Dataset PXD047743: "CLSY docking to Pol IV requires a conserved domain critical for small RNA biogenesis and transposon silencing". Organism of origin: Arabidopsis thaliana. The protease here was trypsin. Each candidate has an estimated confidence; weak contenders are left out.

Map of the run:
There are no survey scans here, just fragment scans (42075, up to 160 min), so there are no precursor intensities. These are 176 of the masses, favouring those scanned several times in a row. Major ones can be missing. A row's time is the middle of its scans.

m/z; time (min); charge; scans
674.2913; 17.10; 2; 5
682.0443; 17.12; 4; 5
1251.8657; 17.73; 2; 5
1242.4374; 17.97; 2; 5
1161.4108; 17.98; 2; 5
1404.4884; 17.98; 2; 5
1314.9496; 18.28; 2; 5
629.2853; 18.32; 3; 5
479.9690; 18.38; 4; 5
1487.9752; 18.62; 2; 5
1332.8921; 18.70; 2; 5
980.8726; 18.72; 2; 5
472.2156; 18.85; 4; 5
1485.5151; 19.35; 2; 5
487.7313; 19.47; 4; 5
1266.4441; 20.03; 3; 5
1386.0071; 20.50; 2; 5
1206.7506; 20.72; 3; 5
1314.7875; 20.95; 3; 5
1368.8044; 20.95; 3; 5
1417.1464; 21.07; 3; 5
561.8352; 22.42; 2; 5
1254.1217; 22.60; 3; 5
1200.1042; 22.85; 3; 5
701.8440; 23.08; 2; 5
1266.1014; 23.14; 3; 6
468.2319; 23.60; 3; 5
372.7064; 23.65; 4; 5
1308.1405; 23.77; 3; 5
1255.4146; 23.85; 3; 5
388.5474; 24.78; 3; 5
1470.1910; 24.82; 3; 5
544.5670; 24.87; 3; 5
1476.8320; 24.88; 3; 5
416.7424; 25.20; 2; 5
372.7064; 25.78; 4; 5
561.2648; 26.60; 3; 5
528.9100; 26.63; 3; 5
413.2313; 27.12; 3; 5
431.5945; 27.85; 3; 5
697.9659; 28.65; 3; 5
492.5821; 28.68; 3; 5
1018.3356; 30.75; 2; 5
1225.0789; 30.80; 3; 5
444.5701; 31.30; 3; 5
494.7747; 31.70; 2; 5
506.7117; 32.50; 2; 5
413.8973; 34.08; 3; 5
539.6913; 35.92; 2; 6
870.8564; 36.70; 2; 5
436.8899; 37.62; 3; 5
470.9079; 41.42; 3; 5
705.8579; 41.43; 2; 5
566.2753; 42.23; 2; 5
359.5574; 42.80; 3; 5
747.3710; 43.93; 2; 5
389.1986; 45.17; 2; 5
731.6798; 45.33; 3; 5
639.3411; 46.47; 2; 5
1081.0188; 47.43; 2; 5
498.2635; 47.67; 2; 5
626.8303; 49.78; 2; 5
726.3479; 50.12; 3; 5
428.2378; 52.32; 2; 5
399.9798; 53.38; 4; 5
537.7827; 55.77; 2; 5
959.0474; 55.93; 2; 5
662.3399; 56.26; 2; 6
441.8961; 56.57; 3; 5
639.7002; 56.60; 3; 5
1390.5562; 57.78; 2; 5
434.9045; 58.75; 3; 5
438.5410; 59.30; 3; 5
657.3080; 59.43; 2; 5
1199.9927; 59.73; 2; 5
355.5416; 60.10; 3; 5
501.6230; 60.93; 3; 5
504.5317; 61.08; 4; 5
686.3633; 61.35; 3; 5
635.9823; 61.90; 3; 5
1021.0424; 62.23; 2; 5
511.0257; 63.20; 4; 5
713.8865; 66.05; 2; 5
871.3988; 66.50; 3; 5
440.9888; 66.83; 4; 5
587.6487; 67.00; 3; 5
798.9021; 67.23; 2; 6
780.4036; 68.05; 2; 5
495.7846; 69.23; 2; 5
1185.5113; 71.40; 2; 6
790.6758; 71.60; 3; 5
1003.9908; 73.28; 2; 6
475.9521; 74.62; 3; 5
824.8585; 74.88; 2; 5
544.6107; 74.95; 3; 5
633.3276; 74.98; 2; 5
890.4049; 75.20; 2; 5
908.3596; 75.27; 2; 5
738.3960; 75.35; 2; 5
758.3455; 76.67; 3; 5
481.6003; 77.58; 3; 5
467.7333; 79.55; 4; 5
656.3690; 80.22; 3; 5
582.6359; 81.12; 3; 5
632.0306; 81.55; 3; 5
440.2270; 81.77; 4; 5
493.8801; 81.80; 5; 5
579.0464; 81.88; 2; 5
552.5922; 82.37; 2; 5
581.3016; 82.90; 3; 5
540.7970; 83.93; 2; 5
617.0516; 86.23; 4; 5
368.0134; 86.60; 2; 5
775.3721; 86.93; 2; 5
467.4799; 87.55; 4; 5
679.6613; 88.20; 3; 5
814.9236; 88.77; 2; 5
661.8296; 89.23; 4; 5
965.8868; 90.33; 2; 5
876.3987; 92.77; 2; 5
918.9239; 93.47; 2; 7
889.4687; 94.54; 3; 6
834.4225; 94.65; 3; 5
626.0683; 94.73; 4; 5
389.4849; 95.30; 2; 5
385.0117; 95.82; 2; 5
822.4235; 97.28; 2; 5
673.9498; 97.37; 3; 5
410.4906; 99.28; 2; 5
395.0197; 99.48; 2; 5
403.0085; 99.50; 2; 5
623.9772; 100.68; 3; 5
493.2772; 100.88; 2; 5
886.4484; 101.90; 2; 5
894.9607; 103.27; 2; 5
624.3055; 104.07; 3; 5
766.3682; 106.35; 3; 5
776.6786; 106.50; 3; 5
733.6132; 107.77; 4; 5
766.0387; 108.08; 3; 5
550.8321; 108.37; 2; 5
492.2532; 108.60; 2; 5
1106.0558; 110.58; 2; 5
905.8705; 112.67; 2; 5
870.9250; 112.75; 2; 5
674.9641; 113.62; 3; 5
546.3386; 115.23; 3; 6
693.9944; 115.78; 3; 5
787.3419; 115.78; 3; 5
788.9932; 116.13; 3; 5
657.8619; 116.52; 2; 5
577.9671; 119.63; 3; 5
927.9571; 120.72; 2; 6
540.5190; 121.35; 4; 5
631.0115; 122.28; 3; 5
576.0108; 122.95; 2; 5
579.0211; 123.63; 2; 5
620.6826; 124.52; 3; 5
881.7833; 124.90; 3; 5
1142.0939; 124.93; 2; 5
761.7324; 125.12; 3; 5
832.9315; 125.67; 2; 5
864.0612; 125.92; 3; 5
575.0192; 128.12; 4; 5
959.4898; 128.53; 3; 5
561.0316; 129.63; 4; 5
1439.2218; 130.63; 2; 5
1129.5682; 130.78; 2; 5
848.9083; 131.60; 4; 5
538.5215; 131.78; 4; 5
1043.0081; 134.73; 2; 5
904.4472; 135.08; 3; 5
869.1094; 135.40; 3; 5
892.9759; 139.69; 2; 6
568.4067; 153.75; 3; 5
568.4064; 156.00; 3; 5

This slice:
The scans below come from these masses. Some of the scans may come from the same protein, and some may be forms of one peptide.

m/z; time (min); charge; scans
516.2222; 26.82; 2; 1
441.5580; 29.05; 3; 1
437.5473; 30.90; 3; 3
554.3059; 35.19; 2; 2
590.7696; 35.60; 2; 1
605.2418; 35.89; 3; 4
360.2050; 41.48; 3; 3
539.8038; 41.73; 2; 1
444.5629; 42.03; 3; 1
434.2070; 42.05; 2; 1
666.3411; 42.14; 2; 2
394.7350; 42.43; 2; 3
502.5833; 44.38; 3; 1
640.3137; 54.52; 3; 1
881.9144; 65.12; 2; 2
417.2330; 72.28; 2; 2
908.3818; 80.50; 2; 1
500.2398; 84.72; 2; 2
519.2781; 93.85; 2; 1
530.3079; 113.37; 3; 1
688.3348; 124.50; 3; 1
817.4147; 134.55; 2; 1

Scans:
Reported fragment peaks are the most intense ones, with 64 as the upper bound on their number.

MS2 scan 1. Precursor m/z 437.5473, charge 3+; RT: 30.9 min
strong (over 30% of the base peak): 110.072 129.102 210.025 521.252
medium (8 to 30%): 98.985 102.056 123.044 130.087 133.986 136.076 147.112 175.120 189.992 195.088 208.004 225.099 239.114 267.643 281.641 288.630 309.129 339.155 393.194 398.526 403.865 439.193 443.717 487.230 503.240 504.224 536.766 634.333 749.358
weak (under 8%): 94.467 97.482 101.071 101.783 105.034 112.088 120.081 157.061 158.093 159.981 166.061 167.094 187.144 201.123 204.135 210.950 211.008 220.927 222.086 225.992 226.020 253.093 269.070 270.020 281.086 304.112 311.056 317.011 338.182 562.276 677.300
Assignment: THVSHDIQMSR, probability 99%
Fragment annotation: 175.120: y1, 393.194: y3, 521.252: y4, 634.333: y5, 749.358: y6, 443.717: y7^2, 487.230: y8^2, 536.766: y9^2, 403.865: y10^3, 239.114: b2, 338.182: b3, 562.276: b5, 281.641: b5^2, 677.300: b6, 339.155: b6^2, 158.093: y1-NH3, 503.240: y4-H2O, 504.224: y4-NH3, 439.193: int(VSHD), 101.071: Imm-Q, 110.072: Imm-H, 112.088: Imm-R-NH3

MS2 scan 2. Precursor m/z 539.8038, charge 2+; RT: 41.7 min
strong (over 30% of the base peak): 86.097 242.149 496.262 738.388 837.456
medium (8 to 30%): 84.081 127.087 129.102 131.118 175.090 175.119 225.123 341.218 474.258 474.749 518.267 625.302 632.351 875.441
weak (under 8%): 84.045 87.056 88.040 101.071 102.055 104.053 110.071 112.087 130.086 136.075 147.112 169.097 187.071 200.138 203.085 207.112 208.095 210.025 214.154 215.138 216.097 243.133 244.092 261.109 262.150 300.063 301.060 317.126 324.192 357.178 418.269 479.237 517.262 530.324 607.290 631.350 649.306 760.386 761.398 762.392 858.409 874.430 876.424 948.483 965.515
Assignment: IQVLEPHSR, probability 99%
Fragment annotation: 175.119: y1, 262.150: y2, 496.262: y4, 625.302: y5, 738.388: y6, 837.456: y7, 965.515: y8, 242.149: b2, 341.218: b3, 479.237: y4-NH3, 607.290: y5-H2O, 948.483: y8-NH3, 474.258: y8-H2O^2, 474.749: y8-NH3^2, 225.123: b2-NH3, 324.192: b3-NH3, 214.154: a2, 215.138: int(LE-CO), 243.133: int(LE), 84.045: Imm-E-H2O, 86.097: Imm-L/I, 101.071: Imm-Q, 102.055: Imm-E, 110.071: Imm-H, 112.087: Imm-R-NH3

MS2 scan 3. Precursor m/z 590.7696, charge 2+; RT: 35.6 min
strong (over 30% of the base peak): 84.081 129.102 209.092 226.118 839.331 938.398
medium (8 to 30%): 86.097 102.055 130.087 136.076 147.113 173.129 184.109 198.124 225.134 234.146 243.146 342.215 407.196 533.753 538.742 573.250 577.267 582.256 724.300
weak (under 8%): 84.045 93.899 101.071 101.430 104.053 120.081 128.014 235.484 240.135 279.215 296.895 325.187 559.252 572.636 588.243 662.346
Assignment: NKVDGMEMEK, probability 99%
Fragment annotation: 147.113: y1, 407.196: y3, 724.300: y6, 839.331: y7, 938.398: y8, 533.753: y9^2, 243.146: b2, 342.215: b3, 129.102: y1-H2O, 130.087: y1-NH3, 225.134: b2-H2O, 226.118: b2-NH3, 325.187: b3-NH3, 582.256: precursor-NH3^2, 84.045: Imm-E-H2O, 84.081: Imm-K-NH3, 102.055: Imm-E, 104.053: Imm-M

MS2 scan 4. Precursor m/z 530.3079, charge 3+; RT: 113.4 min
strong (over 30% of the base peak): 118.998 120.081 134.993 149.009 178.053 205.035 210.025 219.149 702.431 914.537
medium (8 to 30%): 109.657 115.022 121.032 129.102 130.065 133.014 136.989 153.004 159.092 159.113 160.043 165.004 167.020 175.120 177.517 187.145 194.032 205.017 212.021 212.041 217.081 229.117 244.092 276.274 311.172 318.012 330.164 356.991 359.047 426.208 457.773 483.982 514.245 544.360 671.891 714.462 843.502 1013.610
Assignment: VFTDIVAEGLQIKR, probability 99%
Fragment annotation: 175.120: y1, 544.360: y4, 714.462: y6, 843.502: y7, 914.537: y8, 457.773: y8^2, 1013.610: y9, 671.891: y12^2, 219.149: a2, 330.164: int(TDI), 120.081: Imm-F

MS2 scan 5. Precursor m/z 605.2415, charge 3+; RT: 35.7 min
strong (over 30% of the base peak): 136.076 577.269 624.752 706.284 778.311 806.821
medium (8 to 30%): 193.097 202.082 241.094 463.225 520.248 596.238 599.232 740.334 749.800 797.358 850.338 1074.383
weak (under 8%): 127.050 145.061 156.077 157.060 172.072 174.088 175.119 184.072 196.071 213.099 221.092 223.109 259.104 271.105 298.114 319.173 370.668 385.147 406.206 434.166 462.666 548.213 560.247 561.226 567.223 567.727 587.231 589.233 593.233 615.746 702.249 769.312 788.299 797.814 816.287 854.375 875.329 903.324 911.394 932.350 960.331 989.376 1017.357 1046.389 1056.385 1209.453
Assignment: no confident match

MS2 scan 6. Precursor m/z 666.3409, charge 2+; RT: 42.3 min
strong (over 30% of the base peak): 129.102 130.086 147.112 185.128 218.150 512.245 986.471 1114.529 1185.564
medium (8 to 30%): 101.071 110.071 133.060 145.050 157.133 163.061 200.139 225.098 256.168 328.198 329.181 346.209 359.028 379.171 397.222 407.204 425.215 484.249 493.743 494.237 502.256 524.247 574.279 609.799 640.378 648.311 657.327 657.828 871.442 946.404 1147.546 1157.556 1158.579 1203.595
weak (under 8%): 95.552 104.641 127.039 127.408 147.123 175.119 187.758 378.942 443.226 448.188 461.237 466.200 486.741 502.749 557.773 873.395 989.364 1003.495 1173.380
Assignment: LAAIRDAC[Carbamidomethyl]DQAK, probability 99%
Fragment annotation: 147.112: y1, 218.150: y2, 346.209: y3, 461.237: y4, 1147.546: y10, 574.279: y10^2, 609.799: y11^2, 185.128: b2, 256.168: b3, 640.378: b6, 871.442: b8, 986.471: b9, 493.743: b9^2, 1114.529: b10, 557.773: b10^2, 1185.564: b11, 129.102: y1-H2O, 130.086: y1-NH3, 200.139: y2-H2O, 328.198: y3-H2O, 329.181: y3-NH3, 443.226: y4-H2O, 946.404: y8-NH3, 157.133: a2, 657.327: precursor-H2O^2, 657.828: precursor-NH3^2, 101.071: Imm-Q

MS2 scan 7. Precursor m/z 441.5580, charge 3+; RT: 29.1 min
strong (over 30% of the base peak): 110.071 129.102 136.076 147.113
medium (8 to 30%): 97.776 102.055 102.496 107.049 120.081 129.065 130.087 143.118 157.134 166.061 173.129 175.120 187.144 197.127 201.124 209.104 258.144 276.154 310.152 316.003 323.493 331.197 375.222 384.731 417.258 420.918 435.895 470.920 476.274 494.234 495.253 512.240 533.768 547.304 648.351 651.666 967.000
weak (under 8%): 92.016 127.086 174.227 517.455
Assignment: AHTTTYTATVEK, probability 99%
Fragment annotation: 147.113: y1, 276.154: y2, 375.222: y3, 476.274: y4, 547.304: y5, 648.351: y6, 209.104: b2, 310.152: b3, 512.240: b5, 129.102: y1-H2O, 130.087: y1-NH3, 258.144: y2-H2O, 494.234: b5-H2O, 173.129: int(TV-CO), 201.124: int(TV), 102.055: Imm-E, 110.071: Imm-H, 136.076: Imm-Y

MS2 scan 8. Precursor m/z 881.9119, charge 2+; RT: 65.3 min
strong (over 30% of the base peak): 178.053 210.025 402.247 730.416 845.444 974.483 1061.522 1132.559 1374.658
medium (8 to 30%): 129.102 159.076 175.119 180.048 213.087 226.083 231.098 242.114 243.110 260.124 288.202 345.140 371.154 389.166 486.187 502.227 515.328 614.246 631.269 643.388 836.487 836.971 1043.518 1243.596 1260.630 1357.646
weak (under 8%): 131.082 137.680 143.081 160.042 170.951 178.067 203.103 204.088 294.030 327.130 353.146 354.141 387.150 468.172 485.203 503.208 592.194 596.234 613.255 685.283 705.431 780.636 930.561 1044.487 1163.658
Assignment: SATENQASEDSGAINLR, probability 99%
Fragment annotation: 175.119: y1, 288.202: y2, 402.247: y3, 515.328: y4, 643.388: y6, 730.416: y7, 845.444: y8, 974.483: y9, 1061.522: y10, 1132.559: y11, 1260.630: y12, 1374.658: y13, 159.076: b2, 260.124: b3, 389.166: b4, 503.208: b5, 631.269: b6, 1043.518: y10-H2O, 1044.487: y10-NH3, 1243.596: y12-NH3, 1357.646: y13-NH3, 242.114: b3-H2O, 371.154: b4-H2O, 485.203: b5-H2O, 486.187: b5-NH3, 613.255: b6-H2O, 614.246: b6-NH3, 685.283: b7-NH3, 131.082: a2, 203.103: int(TE-CO), 213.087: int(TE-H2O), 231.098: int(TE), 243.110: int(NQ), 327.130: int(TEN-H2O), 345.140: int(TEN)

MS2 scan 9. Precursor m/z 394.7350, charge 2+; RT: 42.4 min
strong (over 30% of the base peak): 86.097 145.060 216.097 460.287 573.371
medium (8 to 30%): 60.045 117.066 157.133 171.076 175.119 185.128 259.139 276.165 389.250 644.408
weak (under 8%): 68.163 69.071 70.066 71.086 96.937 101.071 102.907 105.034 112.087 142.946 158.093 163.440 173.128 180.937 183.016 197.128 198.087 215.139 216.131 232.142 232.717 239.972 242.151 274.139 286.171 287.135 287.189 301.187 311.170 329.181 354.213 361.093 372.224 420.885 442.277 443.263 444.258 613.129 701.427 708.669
Assignment: SGAIALTR, probability 99%
Fragment annotation: 175.119: y1, 276.165: y2, 389.250: y3, 460.287: y4, 573.371: y5, 287.189: y5^2, 644.408: y6, 701.427: y7, 145.060: b2, 216.097: b3, 329.181: b4, 158.093: y1-NH3, 259.139: y2-NH3, 372.224: y3-NH3, 442.277: y4-H2O, 443.263: y4-NH3, 198.087: b3-H2O, 311.170: b4-H2O, 60.045: a1, 117.066: a2, 301.187: a4, 157.133: int(AI-CO), 185.128: int(AI), 197.128: int(LT-H2O), 215.139: int(LT), 242.151: int(GAI), 86.097: Imm-L/I, 112.087: Imm-R-NH3

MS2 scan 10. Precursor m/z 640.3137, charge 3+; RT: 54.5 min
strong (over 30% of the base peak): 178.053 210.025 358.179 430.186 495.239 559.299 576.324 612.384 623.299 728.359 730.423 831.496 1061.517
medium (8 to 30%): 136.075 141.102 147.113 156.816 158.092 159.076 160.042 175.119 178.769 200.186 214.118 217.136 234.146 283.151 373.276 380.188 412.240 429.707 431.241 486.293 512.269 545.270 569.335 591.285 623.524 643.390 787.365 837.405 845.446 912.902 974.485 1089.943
Relative to scan 8, the neutral mass is about 156.11 Da heavier. The peaks in common include that scan's y1, y6, y7, y8, y9 and y10. Shifted by that mass: scan 8's b4 to 545.270 (b5 here), b6 to 787.365 (b7 here).
Assignment: RSATENQASEDSGAINLR, probability 99%
Fragment annotation: 175.119: y1, 643.390: y6, 730.423: y7, 845.446: y8, 974.485: y9, 1061.517: y10, 158.092: b3^2, 545.270: b5, 787.365: b7, 429.707: b8^2, 569.335: y5-NH3

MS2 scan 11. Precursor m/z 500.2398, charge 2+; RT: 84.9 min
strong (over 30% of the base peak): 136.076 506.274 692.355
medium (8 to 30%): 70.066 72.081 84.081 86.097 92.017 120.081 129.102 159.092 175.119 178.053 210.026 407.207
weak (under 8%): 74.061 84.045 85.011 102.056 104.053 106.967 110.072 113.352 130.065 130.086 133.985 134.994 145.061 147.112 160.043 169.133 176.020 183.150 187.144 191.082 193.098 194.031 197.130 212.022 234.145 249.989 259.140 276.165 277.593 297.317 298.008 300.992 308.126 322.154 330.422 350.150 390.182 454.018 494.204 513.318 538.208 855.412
Assignment: SGYWVMTR, probability 99%
Fragment annotation: 175.119: y1, 276.165: y2, 407.207: y3, 506.274: y4, 692.355: y5, 855.412: y6, 145.061: b2, 308.126: b3, 494.204: b4, 259.140: y2-NH3, 390.182: y3-NH3, 322.154: int(YW-CO), 350.150: int(YW), 72.081: Imm-V, 74.061: Imm-T, 104.053: Imm-M, 136.076: Imm-Y, 159.092: Imm-W

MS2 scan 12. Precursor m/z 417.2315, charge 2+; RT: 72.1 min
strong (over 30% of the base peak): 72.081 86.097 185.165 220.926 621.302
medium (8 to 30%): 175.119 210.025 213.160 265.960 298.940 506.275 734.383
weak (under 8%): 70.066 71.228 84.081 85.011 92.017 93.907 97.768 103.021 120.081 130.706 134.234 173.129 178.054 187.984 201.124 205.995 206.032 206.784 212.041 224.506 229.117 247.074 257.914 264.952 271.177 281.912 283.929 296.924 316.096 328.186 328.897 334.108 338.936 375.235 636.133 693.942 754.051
Assignment: VLDMSIR, probability 98%
Fragment annotation: 175.119: y1, 375.235: y3, 506.275: y4, 621.302: y5, 734.383: y6, 213.160: b2, 328.186: b3, 271.177: y2-NH3, 185.165: a2, 173.129: int(SI-CO), 201.124: int(SI), 229.117: int(LD), 247.074: int(DM), 316.096: int(DMS-H2O), 334.108: int(DMS), 72.081: Imm-V, 86.097: Imm-L/I

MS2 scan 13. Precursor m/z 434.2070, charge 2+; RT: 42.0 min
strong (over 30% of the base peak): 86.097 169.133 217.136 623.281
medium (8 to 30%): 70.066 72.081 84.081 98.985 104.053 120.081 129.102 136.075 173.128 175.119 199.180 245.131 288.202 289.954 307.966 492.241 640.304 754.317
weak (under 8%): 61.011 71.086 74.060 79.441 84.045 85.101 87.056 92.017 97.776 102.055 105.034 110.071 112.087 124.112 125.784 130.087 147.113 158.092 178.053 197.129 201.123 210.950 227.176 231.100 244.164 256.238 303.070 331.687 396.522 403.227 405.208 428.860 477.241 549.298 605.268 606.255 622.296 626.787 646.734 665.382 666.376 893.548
Assignment: LMMSTER, probability 98%
Fragment annotation: 175.119: y1, 405.208: y3, 492.241: y4, 623.281: y5, 754.317: y6, 245.131: b2, 158.092: y1-NH3, 605.268: y5-H2O, 606.255: y5-NH3, 217.136: a2, 74.060: Imm-T, 84.045: Imm-E-H2O, 86.097: Imm-L/I, 102.055: Imm-E, 104.053: Imm-M, 112.087: Imm-R-NH3

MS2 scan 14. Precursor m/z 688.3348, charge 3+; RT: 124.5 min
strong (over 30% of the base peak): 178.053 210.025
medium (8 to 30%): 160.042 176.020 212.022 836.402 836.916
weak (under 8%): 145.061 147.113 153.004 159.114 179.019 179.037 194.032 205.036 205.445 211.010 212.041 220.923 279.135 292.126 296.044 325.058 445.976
Assignment: unknown

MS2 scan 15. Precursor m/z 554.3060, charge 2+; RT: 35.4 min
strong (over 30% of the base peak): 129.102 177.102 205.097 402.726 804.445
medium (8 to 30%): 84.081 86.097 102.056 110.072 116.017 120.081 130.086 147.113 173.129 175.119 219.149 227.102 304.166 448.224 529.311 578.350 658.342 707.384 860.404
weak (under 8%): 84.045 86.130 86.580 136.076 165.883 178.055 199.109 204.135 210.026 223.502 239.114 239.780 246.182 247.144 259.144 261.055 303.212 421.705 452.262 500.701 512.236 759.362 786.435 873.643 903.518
Assignment: GFVPETTTKK, probability 99%
Fragment annotation: 147.113: y1, 578.350: y5, 804.445: y7, 402.726: y7^2, 903.518: y8, 452.262: y8^2, 205.097: b2, 304.166: b3, 129.102: y1-H2O, 130.086: y1-NH3, 786.435: y7-H2O, 177.102: a2, 199.109: int(PE-CO), 219.149: int(FV-CO), 227.102: int(PE), 247.144: int(FV), 658.342: int(PETTTK), 84.045: Imm-E-H2O, 84.081: Imm-K-NH3, 102.056: Imm-E, 120.081: Imm-F

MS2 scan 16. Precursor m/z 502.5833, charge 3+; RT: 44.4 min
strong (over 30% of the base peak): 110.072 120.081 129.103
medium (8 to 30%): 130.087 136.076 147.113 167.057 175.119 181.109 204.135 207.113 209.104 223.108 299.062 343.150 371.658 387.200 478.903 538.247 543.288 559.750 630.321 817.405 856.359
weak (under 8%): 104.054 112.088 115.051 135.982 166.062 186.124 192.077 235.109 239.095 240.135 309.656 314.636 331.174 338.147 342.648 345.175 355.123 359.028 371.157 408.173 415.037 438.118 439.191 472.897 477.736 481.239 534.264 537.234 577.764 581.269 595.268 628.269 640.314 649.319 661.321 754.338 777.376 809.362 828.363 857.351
Assignment: AHETLHGVDDNIGK, probability 99%
Fragment annotation: 147.113: y1, 204.135: y2, 661.321: y6, 817.405: y8, 477.736: y9^2, 649.319: y12^2, 478.903: y13^3, 209.104: b2, 338.147: b3, 439.191: b4, 345.175: b6^2, 538.247: b10^2, 595.268: b11^2, 129.103: y1-H2O, 130.087: y1-NH3, 186.124: y2-H2O, 640.314: y12-H2O^2, 534.264: b5-H2O, 181.109: a2, 481.239: int(HETL), 110.072: Imm-H

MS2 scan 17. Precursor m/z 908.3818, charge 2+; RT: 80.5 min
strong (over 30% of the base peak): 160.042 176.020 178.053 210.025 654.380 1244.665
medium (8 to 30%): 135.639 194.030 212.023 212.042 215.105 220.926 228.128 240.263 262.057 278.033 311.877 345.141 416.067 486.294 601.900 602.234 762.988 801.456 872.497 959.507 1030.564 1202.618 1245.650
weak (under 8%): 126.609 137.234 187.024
Assignment: no confident match

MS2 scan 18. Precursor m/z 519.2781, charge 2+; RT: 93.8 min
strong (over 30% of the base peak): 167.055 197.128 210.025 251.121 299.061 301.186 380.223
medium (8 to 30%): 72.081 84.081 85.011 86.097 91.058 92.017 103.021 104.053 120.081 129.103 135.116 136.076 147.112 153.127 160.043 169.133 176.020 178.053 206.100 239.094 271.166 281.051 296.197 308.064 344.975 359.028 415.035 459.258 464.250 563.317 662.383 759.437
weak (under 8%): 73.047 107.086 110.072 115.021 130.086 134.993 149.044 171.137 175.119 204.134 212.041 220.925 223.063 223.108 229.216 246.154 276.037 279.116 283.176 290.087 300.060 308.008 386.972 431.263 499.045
Assignment: MFPVVYPGK, probability 99%
Fragment annotation: 147.112: y1, 204.134: y2, 301.186: y3, 464.250: y4, 563.317: y5, 662.383: y6, 759.437: y7, 380.223: y7^2, 279.116: b2, 129.103: y1-H2O, 130.086: y1-NH3, 283.176: y3-H2O, 251.121: a2, 296.197: int(PVV), 459.258: int(PVVY), 72.081: Imm-V, 84.081: Imm-K-NH3, 104.053: Imm-M, 120.081: Imm-F, 136.076: Imm-Y

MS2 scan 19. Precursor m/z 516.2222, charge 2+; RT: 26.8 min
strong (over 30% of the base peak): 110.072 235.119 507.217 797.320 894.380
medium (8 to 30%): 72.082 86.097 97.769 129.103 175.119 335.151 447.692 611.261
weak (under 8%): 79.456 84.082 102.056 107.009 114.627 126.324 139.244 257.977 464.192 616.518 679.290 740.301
Assignment: HPGEFEC[Carbamidomethyl]R, probability 99%
Fragment annotation: 175.119: y1, 335.151: y2, 464.192: y3, 611.261: y4, 740.301: y5, 797.320: y6, 894.380: y7, 447.692: y7^2, 235.119: b2, 679.290: b6-H2O, 507.217: precursor-H2O^2, 102.056: Imm-E, 110.072: Imm-H

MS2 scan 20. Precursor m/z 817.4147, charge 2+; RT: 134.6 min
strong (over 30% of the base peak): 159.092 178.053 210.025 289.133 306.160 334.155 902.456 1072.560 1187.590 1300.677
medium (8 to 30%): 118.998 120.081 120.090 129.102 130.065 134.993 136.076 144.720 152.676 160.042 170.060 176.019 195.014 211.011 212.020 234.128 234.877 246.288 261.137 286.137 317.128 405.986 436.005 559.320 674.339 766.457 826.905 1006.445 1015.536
Assignment: WFIDGLDLDNQGLK, probability 99%
Fragment annotation: 559.320: y5, 674.339: y6, 902.456: y8, 1015.536: y9, 1072.560: y10, 1187.590: y11, 1300.677: y12, 334.155: b2, 129.102: y1-H2O, 306.160: a2, 286.137: int(IDG), 120.081: Imm-F, 159.092: Imm-W

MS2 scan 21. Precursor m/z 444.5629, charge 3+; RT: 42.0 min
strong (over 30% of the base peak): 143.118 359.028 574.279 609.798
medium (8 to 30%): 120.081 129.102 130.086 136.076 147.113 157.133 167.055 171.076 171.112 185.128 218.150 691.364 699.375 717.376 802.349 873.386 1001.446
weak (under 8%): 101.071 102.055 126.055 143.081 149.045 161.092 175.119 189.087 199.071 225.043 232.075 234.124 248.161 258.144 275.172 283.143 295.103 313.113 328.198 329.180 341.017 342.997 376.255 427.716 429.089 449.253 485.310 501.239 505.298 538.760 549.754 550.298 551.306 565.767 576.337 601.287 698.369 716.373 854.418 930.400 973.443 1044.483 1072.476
The same neutral mass as scan 6, in a different charge state and at about the same time. The peaks in common include scan 6's b2, y1, y2, y10^2 and y11^2.
Assignment: LAAIRDAC[Carbamidomethyl]DQAK, probability 90%
Fragment annotation: 147.113: y1, 218.150: y2, 538.760: y9^2, 574.279: y10^2, 609.798: y11^2, 185.128: b2, 129.102: y1-H2O, 130.086: y1-NH3, 328.198: y3-H2O, 329.180: y3-NH3, 565.767: y10-NH3^2, 601.287: y11-NH3^2, 854.418: b8-NH3, 427.716: b8-NH3^2, 157.133: a2, 101.071: Imm-Q

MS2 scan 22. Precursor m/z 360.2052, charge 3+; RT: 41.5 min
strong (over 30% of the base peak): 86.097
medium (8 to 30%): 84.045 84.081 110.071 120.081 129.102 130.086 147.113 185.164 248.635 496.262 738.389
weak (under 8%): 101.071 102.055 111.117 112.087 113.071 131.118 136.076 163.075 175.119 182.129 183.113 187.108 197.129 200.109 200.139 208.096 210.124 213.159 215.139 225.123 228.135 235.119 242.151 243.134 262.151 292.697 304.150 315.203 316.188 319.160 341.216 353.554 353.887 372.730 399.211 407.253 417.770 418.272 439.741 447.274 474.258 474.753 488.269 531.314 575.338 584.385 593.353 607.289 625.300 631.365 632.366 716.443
The same neutral mass as scan 2, in a different charge state and at about the same time. The peaks in common include scan 2's b2, b3, y1, y2, y4, y5 and y6.
Assignment: IQVLEPHSR, probability 99%
Fragment annotation: 175.119: y1, 262.151: y2, 399.211: y3, 200.109: y3^2, 496.262: y4, 248.635: y4^2, 625.300: y5, 738.389: y6, 242.151: b2, 341.216: b3, 607.289: y5-H2O, 304.150: y5-H2O^2, 474.258: y8-H2O^2, 474.753: y8-NH3^2, 225.123: b2-NH3, 185.164: int(VL-CO), 200.139: int(QV-CO), 213.159: int(VL), 215.139: int(LE-CO), 228.135: int(QV), 235.119: int(PH), 243.134: int(LE), 84.045: Imm-E-H2O, 86.097: Imm-L/I, 101.071: Imm-Q, 102.055: Imm-E, 110.071: Imm-H, 112.087: Imm-R-NH3

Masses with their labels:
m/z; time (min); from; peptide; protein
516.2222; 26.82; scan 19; HPGEFEC[Carbamidomethyl]R; NERD1
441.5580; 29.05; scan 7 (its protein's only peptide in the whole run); AHTTTYTATVEK; SEC8 (rests on one peptide)
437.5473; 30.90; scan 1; THVSHDIQMSR; RLP4
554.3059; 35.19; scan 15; GFVPETTTKK; Uncharacterized protein (A0A654EP11)
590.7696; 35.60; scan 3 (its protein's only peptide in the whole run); NKVDGMEMEK; At4g15630 (rests on one peptide)
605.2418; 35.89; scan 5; unknown; -
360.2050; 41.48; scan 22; IQVLEPHSR; NERD1
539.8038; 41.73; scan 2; IQVLEPHSR; NERD1
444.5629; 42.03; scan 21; LAAIRDAC[Carbamidomethyl]DQAK; At5g13450
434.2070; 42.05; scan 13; LMMSTER; VTI11
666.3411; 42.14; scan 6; LAAIRDAC[Carbamidomethyl]DQAK; At5g13450
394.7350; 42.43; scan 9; SGAIALTR; At1g53070
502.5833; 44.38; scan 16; AHETLHGVDDNIGK; VTI11
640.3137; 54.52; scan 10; RSATENQASEDSGAINLR; NERD1
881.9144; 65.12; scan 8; SATENQASEDSGAINLR; NERD1
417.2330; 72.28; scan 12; VLDMSIR; At5g13450
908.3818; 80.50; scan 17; unknown; -
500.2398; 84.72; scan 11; SGYWVMTR; At1g53070
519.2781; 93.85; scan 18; MFPVVYPGK; SBT1.6
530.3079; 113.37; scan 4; VFTDIVAEGLQIKR; EXL6
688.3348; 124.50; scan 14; unknown; -
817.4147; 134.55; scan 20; WFIDGLDLDNQGLK; RLP4

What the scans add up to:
- Scans 1 and 20: 2 peptides of Receptor-like protein 4 (RLP4, F4HWL3). These scans cover residues 421-434 and 595-605 of its 626 residues.
- Scans 2, 8, 10, 19 and 22: 4 peptides of FG-GAP repeat-containing protein (NERD1, F4J381). These scans cover residues 73-81, 219-236 and 286-293 of its 698 residues.
- Scans 6, 12 and 21: 2 peptides of ATP synthase subunit O, mitochondrial (At5g13450, Q96251). These scans cover residues 109-120 and 213-219 of its 238 residues.
- Scans 9 and 11: 2 peptides of Lectin-like protein At1g53070 (At1g53070, Q9LNN2). These scans cover residues 56-63 and 181-188 of its 272 residues.
- Scans 13 and 16: 2 peptides of Vesicle transport v-SNARE 11 (VTI11, Q9SEL6). These scans cover residues 123-129 and 168-181 of its 221 residues.